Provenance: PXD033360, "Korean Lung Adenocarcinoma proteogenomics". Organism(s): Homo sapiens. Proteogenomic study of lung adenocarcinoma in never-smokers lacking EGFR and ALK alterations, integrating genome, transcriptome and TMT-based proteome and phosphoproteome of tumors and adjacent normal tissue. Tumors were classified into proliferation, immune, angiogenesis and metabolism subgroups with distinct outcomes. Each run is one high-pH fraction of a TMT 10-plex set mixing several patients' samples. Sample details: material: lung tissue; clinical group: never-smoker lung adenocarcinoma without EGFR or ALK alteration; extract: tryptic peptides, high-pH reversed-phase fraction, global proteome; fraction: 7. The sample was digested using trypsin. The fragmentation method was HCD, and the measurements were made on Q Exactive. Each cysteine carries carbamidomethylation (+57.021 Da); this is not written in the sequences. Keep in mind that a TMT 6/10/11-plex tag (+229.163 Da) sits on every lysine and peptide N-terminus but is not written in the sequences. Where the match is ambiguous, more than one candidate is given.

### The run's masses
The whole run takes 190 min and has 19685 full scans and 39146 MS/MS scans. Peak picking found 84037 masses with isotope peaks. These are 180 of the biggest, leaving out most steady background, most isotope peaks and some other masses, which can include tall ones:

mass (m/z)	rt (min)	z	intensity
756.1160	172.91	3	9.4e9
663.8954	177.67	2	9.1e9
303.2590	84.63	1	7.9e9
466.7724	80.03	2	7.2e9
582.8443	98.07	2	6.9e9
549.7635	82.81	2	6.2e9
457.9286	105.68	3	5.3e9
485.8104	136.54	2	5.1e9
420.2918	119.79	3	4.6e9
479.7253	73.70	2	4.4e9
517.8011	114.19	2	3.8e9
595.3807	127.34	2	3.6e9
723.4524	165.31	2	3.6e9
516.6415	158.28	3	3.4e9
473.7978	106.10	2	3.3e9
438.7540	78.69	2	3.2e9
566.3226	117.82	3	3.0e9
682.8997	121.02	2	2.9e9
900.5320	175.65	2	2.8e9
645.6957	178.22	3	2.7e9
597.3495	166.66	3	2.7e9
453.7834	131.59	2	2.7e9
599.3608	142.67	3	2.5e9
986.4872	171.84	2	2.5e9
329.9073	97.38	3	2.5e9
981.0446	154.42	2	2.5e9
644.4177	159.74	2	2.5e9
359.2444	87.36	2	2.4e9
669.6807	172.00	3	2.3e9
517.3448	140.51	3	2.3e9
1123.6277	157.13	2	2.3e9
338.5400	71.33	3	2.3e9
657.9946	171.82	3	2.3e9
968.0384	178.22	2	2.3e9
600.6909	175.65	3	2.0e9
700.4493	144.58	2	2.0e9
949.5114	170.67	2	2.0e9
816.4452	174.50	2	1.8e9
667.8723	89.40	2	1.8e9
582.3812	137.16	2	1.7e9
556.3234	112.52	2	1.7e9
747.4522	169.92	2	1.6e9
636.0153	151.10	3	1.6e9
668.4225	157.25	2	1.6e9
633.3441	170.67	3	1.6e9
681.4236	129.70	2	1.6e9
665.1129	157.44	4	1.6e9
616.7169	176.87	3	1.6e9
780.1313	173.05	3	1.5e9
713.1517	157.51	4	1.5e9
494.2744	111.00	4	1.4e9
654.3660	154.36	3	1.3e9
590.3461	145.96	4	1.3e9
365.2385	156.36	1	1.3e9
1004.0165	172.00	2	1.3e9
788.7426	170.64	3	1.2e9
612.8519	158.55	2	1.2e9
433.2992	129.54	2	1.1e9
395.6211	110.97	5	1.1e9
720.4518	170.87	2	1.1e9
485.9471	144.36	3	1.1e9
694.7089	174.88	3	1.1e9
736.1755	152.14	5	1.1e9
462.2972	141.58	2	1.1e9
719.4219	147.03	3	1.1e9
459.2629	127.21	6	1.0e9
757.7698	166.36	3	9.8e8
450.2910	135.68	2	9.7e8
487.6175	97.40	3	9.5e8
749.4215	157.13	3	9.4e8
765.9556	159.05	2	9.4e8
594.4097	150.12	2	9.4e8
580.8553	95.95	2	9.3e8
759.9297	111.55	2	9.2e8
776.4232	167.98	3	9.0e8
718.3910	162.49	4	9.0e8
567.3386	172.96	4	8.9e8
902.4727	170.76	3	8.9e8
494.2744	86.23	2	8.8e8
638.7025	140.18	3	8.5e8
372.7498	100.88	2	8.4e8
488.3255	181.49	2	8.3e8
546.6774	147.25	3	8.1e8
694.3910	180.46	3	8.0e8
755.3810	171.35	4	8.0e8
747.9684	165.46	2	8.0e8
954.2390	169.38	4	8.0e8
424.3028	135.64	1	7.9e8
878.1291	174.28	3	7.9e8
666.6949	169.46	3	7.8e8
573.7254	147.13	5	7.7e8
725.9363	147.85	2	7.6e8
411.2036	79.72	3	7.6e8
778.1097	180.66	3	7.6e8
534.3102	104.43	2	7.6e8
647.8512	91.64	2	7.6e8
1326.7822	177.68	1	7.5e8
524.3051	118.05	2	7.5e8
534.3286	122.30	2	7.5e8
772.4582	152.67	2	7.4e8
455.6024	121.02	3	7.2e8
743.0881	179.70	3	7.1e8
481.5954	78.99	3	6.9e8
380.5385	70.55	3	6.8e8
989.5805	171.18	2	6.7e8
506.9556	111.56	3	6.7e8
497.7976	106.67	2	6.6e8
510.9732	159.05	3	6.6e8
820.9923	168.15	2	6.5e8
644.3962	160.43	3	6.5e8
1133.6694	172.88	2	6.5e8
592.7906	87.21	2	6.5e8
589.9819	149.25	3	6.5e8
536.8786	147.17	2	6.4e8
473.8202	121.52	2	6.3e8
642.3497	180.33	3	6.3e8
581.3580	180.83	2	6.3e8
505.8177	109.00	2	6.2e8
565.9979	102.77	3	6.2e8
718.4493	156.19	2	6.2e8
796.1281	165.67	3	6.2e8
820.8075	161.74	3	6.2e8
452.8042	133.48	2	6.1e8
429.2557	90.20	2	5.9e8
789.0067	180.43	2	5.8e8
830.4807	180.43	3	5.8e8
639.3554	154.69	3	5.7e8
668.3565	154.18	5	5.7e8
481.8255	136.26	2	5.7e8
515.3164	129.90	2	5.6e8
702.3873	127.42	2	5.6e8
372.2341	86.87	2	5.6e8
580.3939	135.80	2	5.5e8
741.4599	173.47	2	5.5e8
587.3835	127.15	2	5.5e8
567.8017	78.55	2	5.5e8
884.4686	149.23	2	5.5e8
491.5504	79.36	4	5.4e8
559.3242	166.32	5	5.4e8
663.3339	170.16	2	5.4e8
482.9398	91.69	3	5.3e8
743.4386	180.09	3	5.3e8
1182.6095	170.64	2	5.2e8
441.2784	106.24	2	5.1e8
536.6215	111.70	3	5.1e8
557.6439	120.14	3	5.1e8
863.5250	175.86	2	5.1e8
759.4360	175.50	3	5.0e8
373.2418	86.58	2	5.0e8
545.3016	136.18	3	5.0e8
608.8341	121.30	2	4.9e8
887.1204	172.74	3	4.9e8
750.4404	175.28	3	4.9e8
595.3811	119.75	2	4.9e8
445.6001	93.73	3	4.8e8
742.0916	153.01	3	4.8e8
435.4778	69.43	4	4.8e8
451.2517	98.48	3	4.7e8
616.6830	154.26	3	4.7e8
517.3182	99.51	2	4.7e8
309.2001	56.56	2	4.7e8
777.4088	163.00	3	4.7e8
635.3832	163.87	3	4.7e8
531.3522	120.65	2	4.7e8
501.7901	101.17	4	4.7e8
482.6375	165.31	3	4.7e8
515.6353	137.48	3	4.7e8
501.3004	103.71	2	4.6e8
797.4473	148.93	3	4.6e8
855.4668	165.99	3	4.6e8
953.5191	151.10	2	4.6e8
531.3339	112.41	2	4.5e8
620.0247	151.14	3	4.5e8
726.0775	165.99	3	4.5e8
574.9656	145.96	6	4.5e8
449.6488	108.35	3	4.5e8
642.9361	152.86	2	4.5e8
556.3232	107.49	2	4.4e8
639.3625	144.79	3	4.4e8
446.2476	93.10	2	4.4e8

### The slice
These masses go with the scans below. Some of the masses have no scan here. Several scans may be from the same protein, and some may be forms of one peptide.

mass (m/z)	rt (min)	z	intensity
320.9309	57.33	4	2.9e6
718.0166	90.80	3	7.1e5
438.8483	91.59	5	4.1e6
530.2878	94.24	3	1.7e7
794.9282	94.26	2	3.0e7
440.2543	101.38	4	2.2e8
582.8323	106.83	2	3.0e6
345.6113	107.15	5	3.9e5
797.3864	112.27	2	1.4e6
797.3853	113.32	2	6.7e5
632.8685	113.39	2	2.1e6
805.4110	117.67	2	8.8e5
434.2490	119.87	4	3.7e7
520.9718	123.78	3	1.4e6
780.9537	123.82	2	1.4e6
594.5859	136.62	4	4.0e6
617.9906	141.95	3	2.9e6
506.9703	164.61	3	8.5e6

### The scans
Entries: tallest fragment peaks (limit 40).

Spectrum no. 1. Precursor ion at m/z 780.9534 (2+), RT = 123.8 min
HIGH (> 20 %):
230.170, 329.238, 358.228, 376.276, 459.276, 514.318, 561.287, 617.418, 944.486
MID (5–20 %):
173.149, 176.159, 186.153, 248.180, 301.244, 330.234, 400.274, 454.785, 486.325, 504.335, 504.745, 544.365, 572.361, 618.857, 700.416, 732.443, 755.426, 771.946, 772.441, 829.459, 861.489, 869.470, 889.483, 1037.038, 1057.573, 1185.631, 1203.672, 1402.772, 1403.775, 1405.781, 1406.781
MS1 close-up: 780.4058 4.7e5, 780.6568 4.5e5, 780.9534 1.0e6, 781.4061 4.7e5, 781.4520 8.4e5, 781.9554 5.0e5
Peak assignments: 376.276 [y1], 504.335 [y2], 617.418 [y3], 732.443 [y4], 861.489 [y5], 1203.672 [y8], 358.228 [b1], 459.276 [b2], 572.361 [b3], 700.416 [b4], 829.459 [b5], 944.486 [b6], 1057.573 [b7], 1185.631 [b8], 486.325 [y2-H2O], 330.234 [a1], 544.365 [a3], 771.946 [parent-H2O^2], 772.441 [parent-NH3^2], 230.170 [tag ion]
Call: QTLQEDLQK
Estimated probability: 0.99
Other contenders: none
Protein: RUN and FYVE domain-containing protein 2 (RUFY2, Q8WXA3)

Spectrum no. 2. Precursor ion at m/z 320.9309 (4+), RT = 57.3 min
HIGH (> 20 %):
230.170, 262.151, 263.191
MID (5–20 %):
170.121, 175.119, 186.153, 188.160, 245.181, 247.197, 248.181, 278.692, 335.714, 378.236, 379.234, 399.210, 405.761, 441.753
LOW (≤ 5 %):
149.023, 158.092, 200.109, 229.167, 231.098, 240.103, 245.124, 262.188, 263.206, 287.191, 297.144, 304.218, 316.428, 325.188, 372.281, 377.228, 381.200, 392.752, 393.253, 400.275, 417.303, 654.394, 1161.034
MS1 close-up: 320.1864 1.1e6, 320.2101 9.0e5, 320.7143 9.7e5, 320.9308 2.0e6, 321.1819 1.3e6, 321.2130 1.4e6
Peak assignments: 175.119 [y1], 262.151 [y2], 399.210 [y3], 200.109 [y3^2], 287.191 [b1], 400.275 [b2], 278.692 [b3^2], 335.714 [b4^2], 441.753 [b6^2], 158.092 [y1-NH3], 245.124 [y2-NH3], 381.200 [y3-H2O], 297.144 [y5-H2O^2], 372.281 [a2], 316.428 [parent-H2O^4], 230.170 [tag ion]
Call: GIRNPDHSR
Estimated probability: 0.99
Other contenders: none
Protein: E3 SUMO-protein ligase PIAS1 (PIAS1, O75925) (or a close relative)

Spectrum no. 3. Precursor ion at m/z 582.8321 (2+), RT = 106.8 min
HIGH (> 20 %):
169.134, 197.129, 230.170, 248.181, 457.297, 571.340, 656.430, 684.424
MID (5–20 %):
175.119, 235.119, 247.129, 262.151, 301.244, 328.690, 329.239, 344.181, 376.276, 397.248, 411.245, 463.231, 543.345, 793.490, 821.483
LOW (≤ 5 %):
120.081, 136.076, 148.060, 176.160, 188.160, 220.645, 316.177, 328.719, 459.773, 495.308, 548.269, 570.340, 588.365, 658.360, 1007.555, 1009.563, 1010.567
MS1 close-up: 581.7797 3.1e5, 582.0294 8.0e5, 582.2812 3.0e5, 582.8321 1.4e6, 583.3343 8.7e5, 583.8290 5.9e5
Peak assignments: 148.060 [y1], 247.129 [y2], 344.181 [y3], 329.239 [b1], 457.297 [b2], 571.340 [b3], 684.424 [b4], 821.483 [b5], 411.245 [b5^2], 459.773 [b6^2], 463.231 [y4-H2O], 301.244 [a1], 543.345 [a3], 656.430 [a4], 793.490 [a5], 169.134 [int(PV-CO)], 197.129 [int(PV)], 235.119 [int(HP)], 230.170 [tag ion]
Call: VQNIHPVE
Estimated probability: 0.99
Other contenders: none
Protein: Nucleobindin-2 (NUCB2, P80303)

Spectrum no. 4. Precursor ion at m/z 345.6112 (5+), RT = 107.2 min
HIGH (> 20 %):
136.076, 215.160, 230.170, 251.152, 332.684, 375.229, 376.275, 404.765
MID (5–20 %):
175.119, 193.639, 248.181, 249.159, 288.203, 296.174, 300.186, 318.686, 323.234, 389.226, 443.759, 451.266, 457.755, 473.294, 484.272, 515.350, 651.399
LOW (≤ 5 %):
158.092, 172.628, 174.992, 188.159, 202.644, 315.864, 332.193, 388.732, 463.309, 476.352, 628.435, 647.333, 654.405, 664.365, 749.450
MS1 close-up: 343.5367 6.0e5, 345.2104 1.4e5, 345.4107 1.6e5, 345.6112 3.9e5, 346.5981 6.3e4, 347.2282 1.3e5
Peak assignments: 376.275 [y1], 323.234 [y3^2], 404.765 [y4^2], 473.294 [y5^2], 315.864 [y5^3], 193.639 [b1^2], 251.152 [b2^2], 664.365 [b3], 332.684 [b3^2], 389.226 [b4^2], 457.755 [b5^2], 515.350 [y2-NH3], 628.435 [y3-NH3], 484.272 [b2-NH3], 647.333 [b3-NH3], 136.076 [Y immonium], 230.170 [tag ion]
Call: RDYLHYIRK at M+2
Estimated probability: 0.99
Other contenders: none
Protein: Small ribosomal subunit protein uS17 (RPS11, P62280)

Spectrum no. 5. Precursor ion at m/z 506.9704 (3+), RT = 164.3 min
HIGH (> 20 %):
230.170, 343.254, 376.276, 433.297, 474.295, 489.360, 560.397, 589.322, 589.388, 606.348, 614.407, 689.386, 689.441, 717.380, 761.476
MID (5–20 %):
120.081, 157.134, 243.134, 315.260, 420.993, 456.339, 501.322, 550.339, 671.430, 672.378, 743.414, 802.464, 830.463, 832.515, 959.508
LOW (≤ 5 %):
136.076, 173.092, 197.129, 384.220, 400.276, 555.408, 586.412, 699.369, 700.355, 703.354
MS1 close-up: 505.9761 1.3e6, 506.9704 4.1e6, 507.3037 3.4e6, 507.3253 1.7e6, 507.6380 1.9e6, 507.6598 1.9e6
Peak assignments: 376.276 [y1], 489.360 [y2], 560.397 [y3], 689.441 [y4], 343.254 [b1], 474.295 [b2], 589.322 [b3], 717.380 [b4], 830.463 [b5], 959.508 [b6], 671.430 [y4-H2O], 699.369 [b4-H2O], 700.355 [b4-NH3], 315.260 [a1], 689.386 [a4], 802.464 [a5], 243.134 [int(LE)], 230.170 [tag ion]
Call: LMDQLEALK
Estimated probability: 0.99
Other contenders: none
Protein: Vacuolar protein sorting-associated protein VTA1 homolog (VTA1, Q9NP79)

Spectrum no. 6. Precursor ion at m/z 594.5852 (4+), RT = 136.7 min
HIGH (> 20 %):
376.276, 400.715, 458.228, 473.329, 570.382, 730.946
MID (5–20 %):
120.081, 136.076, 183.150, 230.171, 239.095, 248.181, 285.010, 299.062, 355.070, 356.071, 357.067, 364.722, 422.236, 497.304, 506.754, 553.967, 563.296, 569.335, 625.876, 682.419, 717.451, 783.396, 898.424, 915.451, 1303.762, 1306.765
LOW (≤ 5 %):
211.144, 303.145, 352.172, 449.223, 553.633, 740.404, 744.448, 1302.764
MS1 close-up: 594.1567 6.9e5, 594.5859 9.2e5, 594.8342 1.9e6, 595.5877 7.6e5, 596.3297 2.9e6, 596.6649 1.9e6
Peak assignments: 376.276 [y1], 473.329 [y2], 570.382 [y3], 717.451 [y4], 569.335 [y7^2], 625.876 [y8^2], 682.419 [y9^2], 730.946 [y10^2], 400.715 [b5^2], 915.451 [b6], 458.228 [b6^2], 506.754 [b7^2], 563.296 [b8^2], 553.633 [b12^3], 497.304 [b2-NH3], 783.396 [b5-NH3], 898.424 [b6-NH3], 449.223 [b6-H2O^2], 183.150 [int(PL-CO)], 211.144 [int(PL)], 120.081 [F immonium], 136.076 [Y immonium], 230.171 [tag ion], 553.967 [b12^3 M+1]
Call: RQNGDDPLLTYRFPPK
Estimated probability: 0.99
Other contenders: none
Protein: Prelamin-A/C (LMNA, P02545)

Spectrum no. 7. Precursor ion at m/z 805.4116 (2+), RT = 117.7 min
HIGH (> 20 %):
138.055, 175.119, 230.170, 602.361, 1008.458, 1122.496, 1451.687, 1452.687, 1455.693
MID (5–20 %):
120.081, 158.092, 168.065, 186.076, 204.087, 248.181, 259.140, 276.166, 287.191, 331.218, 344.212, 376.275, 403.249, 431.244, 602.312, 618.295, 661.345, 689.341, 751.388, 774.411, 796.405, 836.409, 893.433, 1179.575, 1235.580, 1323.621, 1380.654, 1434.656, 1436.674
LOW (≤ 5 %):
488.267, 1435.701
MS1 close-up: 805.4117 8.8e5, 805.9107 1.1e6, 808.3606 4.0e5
Peak assignments: 175.119 [y1], 276.166 [y2], 602.361 [y5], 774.411 [y7], 1179.575 [y12], 1323.621 [y14], 287.191 [b1], 344.212 [b2], 431.244 [b3], 488.267 [b4], 602.312 [b6], 689.341 [b7], 836.409 [b8], 893.433 [b9], 1008.458 [b10], 1122.496 [b11], 1235.580 [b12], 1435.701 [b14], 158.092 [y1-NH3], 259.140 [y2-NH3], 403.249 [a3], 661.345 [a7], 796.405 [parent-H2O^2], 120.081 [F immonium], 230.170 [tag ion]
Call: GGSGGGSFGDNLVTR
Estimated probability: 0.99
Other contenders: none
Protein: Prelamin-A/C (LMNA, P02545)

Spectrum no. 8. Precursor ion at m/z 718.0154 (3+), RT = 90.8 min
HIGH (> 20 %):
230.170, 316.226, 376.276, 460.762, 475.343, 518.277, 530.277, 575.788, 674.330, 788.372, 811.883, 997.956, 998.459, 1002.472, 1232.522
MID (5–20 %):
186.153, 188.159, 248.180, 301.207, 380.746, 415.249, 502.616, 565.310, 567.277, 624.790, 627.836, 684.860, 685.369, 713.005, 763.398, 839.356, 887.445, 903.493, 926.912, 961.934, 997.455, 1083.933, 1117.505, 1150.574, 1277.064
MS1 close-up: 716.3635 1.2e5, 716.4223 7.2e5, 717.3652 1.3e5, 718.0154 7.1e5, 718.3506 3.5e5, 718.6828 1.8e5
Peak assignments: 376.276 [y1], 475.343 [y2], 316.226 [y3^2], 380.746 [y4^2], 460.762 [y5^2], 518.277 [y6^2], 1150.574 [y7], 575.788 [y7^2], 811.883 [y12^2], 301.207 [b1], 415.249 [b3], 530.277 [b4], 674.330 [b6], 788.372 [b7], 887.445 [b8], 1002.472 [b9], 1117.505 [b10], 1232.522 [b11], 839.356 [b14^2], 903.493 [y5-NH3], 567.277 [y7-NH3^2], 624.790 [y8-NH3^2], 230.170 [tag ion]
Call: AGGDSGNVDDDCERVK
Estimated probability: 0.99
Other contenders: none
Protein: Ubiquitin carboxyl-terminal hydrolase 47 (USP47, Q96K76)

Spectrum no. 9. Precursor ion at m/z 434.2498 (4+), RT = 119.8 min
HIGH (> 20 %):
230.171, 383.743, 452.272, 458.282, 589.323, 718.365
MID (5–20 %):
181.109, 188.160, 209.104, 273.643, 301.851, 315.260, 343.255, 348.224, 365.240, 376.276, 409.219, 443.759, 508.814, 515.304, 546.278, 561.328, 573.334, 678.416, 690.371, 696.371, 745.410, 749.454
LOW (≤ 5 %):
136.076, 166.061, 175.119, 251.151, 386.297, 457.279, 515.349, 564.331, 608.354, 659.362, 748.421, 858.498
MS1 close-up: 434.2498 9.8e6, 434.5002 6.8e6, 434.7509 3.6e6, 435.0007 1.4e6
Peak assignments: 376.276 [y1], 348.224 [y3^2], 383.743 [y4^2], 452.272 [y5^2], 301.851 [y5^3], 508.814 [y6^2], 573.334 [y7^2], 696.371 [y9^2], 343.255 [b1], 458.282 [b2], 589.323 [b3], 718.365 [b4], 515.349 [y2-NH3], 678.416 [y3-NH3], 749.454 [y4-NH3], 443.759 [y5-NH3^2], 564.331 [y7-H2O^2], 315.260 [a1], 561.328 [a3], 690.371 [a4], 181.109 [int(HA-CO)], 209.104 [int(HA)], 251.151 [int(IH)], 136.076 [Y immonium], 230.171 [tag ion]
Call: LDMEIHAYRK
Estimated probability: 0.99
Other contenders: none
Protein: Prelamin-A/C (LMNA, P02545)

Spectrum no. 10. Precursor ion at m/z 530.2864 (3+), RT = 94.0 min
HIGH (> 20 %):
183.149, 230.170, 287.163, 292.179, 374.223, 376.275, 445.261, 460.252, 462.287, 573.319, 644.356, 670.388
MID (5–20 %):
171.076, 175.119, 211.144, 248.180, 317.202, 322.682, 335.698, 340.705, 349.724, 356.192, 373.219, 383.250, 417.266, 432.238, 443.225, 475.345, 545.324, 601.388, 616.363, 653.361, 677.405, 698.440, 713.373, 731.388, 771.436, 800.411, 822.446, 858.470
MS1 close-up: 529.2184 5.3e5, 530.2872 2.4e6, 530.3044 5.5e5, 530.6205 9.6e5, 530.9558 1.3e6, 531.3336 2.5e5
Peak assignments: 175.119 [y1], 373.219 [y3], 460.252 [y4], 670.388 [y6], 335.698 [y6^2], 771.436 [y7], 858.470 [y8], 317.202 [b1], 374.223 [b2], 445.261 [b3], 573.319 [b4], 644.356 [b5], 731.388 [b6], 356.192 [y3-NH3], 443.225 [y4-NH3], 653.361 [y6-NH3], 713.373 [b6-H2O], 800.411 [b7-H2O], 417.266 [a3], 545.324 [a4], 616.363 [a5], 183.149 [int(PL-CO)], 211.144 [int(PL)], 230.170 [tag ion]
Call: SGAQASSTPLSPTR
Estimated probability: 0.99
Other contenders: none
Protein: Prelamin-A/C (LMNA, P02545)

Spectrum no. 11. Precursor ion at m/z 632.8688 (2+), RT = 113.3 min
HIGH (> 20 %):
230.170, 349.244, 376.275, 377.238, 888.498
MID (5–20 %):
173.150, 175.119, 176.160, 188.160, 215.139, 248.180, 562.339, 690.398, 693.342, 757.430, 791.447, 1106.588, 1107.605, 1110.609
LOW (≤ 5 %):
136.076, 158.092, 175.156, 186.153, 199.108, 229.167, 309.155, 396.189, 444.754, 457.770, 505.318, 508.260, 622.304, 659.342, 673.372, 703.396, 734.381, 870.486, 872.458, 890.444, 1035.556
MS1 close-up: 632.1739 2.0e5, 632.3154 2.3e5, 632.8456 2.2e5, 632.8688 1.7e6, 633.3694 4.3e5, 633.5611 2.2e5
Peak assignments: 376.275 [y1], 505.318 [y2], 562.339 [y3], 690.398 [y4], 791.447 [y5], 888.498 [y6], 444.754 [y6^2], 377.238 [b1], 703.396 [b4], 673.372 [y4-NH3], 870.486 [y6-H2O], 349.244 [a1], 199.108 [int(PT)], 230.170 [tag ion]
Call: FPTQGEK
Estimated probability: 0.99
Other contenders: none
Protein: Phosphatidylinositol 4-kinase alpha (PI4KA, P42356) (or a close relative)

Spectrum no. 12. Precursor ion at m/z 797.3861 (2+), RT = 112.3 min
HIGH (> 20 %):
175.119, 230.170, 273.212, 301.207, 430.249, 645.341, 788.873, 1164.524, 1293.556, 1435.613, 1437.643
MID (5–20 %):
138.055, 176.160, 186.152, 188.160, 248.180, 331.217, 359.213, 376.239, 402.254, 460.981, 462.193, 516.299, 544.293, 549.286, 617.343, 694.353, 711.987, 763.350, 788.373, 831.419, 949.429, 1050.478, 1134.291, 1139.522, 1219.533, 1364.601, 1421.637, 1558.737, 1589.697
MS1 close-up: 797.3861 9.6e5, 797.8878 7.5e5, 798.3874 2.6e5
Peak assignments: 175.119 [y1], 763.350 [y7], 949.429 [y8], 1050.478 [y9], 1164.524 [y10], 1293.556 [y11], 301.207 [b1], 430.249 [b2], 544.293 [b3], 645.341 [b4], 831.419 [b5], 1219.533 [b9], 273.212 [a1], 402.254 [a2], 516.299 [a3], 617.343 [a4], 788.373 [parent-H2O^2], 788.873 [parent-NH3^2], 230.170 [tag ion]
Call: AQ[+0.9840]NTWGCGNSLR
Estimated probability: 0.99
Other contenders: none
Protein: Prelamin-A/C (LMNA, P02545)

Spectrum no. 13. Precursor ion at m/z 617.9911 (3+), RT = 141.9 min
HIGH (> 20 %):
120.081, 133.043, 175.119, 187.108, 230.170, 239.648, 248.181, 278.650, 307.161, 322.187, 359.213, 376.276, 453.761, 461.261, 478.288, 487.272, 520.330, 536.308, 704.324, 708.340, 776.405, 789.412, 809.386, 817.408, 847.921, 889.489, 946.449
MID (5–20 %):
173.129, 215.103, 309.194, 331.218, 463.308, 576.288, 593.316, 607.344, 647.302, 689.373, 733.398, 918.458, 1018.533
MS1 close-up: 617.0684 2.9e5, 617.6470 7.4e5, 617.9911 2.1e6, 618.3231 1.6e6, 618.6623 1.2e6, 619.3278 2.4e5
Peak assignments: 175.119 [y1], 322.187 [y2], 478.288 [y3], 239.648 [y3^2], 593.316 [y4], 453.761 [y7^2], 359.213 [b1], 487.272 [b2], 647.302 [b3], 704.324 [b4], 817.408 [b5], 946.449 [b6], 461.261 [y3-NH3], 576.288 [y4-NH3], 689.373 [y5-NH3], 776.405 [y6-NH3], 889.489 [y7-NH3], 1018.533 [y8-NH3], 331.218 [a1], 789.412 [a5], 918.458 [a6], 120.081 [F immonium], 133.043 [C(cam) immonium], 230.170 [tag ion]
Call: EQCGLELSIDRFR
Estimated probability: 0.99
Other contenders: none
Protein: Ubiquitin carboxyl-terminal hydrolase 47 (USP47, Q96K76)

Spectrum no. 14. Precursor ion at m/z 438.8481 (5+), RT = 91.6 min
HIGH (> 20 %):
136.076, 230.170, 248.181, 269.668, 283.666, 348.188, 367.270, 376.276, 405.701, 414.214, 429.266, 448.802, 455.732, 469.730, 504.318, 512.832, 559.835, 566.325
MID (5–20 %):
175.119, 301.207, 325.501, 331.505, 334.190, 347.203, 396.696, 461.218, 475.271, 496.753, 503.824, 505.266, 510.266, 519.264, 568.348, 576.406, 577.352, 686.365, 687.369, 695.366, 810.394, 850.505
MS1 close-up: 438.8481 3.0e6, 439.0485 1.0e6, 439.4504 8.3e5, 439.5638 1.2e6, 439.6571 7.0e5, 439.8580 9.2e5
Peak assignments: 376.276 [y1], 367.270 [y2^2], 448.802 [y3^2], 512.832 [y4^2], 577.352 [y5^2], 301.207 [b1], 429.266 [b2], 566.325 [b3], 283.666 [b3^2], 695.366 [b4], 348.188 [b4^2], 810.394 [b5], 405.701 [b5^2], 469.730 [b6^2], 519.264 [b7^2], 504.318 [y4-NH3^2], 568.348 [y5-H2O^2], 396.696 [b5-H2O^2], 461.218 [b6-NH3^2], 136.076 [Y immonium], 230.170 [tag ion]
Call: AQHEDQVEQYKK
Estimated probability: 0.99
Other contenders: none
Protein: Prelamin-A/C (LMNA, P02545)

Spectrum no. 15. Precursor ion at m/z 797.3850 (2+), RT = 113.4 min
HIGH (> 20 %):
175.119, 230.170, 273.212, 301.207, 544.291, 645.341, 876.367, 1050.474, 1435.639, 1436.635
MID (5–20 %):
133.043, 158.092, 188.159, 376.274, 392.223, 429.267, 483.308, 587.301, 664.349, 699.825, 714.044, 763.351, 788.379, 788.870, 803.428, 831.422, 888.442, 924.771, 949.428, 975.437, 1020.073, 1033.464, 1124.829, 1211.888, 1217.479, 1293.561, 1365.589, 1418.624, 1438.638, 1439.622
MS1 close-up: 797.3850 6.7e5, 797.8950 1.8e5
The same precursor as scan 12. A modification may sit on another residue here, which would move the fragments between the two sites. The peaks in common include scan 12's b3, b4, b5, y1, y7, y8, y9 and y11.
Peak assignments: 175.119 [y1], 763.351 [y7], 949.428 [y8], 1050.474 [y9], 1293.561 [y11], 301.207 [b1], 429.267 [b2], 544.291 [b3], 645.341 [b4], 831.422 [b5], 888.442 [b6], 158.092 [y1-NH3], 273.212 [a1], 803.428 [a5], 788.379 [parent-H2O^2], 788.870 [parent-NH3^2], 133.043 [C(cam) immonium], 230.170 [tag ion]
Call: AQN[+0.9840]TWGCGNSLR
Estimated probability: 0.99
Other contenders: none
Protein: Prelamin-A/C (LMNA, P02545)

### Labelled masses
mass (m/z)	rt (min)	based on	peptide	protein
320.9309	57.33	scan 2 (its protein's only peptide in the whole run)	GIRNPDHSR	PIAS1 (or a close relative) (rests on one peptide)
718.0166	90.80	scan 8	AGGDSGNVDDDCERVK	USP47
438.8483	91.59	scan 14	AQHEDQVEQYKK	LMNA
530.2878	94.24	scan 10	SGAQASSTPLSPTR	LMNA
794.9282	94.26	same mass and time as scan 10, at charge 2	SGAQASSTPLSPTR	LMNA
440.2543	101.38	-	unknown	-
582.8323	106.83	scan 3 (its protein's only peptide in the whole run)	VQNIHPVE	NUCB2 (rests on one peptide)
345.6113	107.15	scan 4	RDYLHYIRK at M+2	RPS11
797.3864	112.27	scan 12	AQ[+0.9840]NTWGCGNSLR	LMNA
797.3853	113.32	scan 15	AQN[+0.9840]TWGCGNSLR	LMNA
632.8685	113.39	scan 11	FPTQGEK	PI4KA (or a close relative)
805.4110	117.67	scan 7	GGSGGGSFGDNLVTR	LMNA
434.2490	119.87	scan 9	LDMEIHAYRK	LMNA
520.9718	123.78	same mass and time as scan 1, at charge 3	QTLQEDLQK	RUFY2
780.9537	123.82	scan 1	QTLQEDLQK	RUFY2
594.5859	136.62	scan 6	RQNGDDPLLTYRFPPK	LMNA
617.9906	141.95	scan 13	EQCGLELSIDRFR	USP47
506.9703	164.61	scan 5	LMDQLEALK	VTA1

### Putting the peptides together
- Scans 6, 7, 9, 10, 12, 14 and 15: 6 peptides of Prelamin-A/C (LMNA, P02545). These scans cover residues 12-25, 250-261, 369-378, 471-486, 516-527 and 630-644 of its 664 residues.
- Scans 8 and 13: 2 peptides of Ubiquitin carboxyl-terminal hydrolase 47 (USP47, Q96K76). These scans cover residues 845-860 and 1165-1177 of its 1375 residues.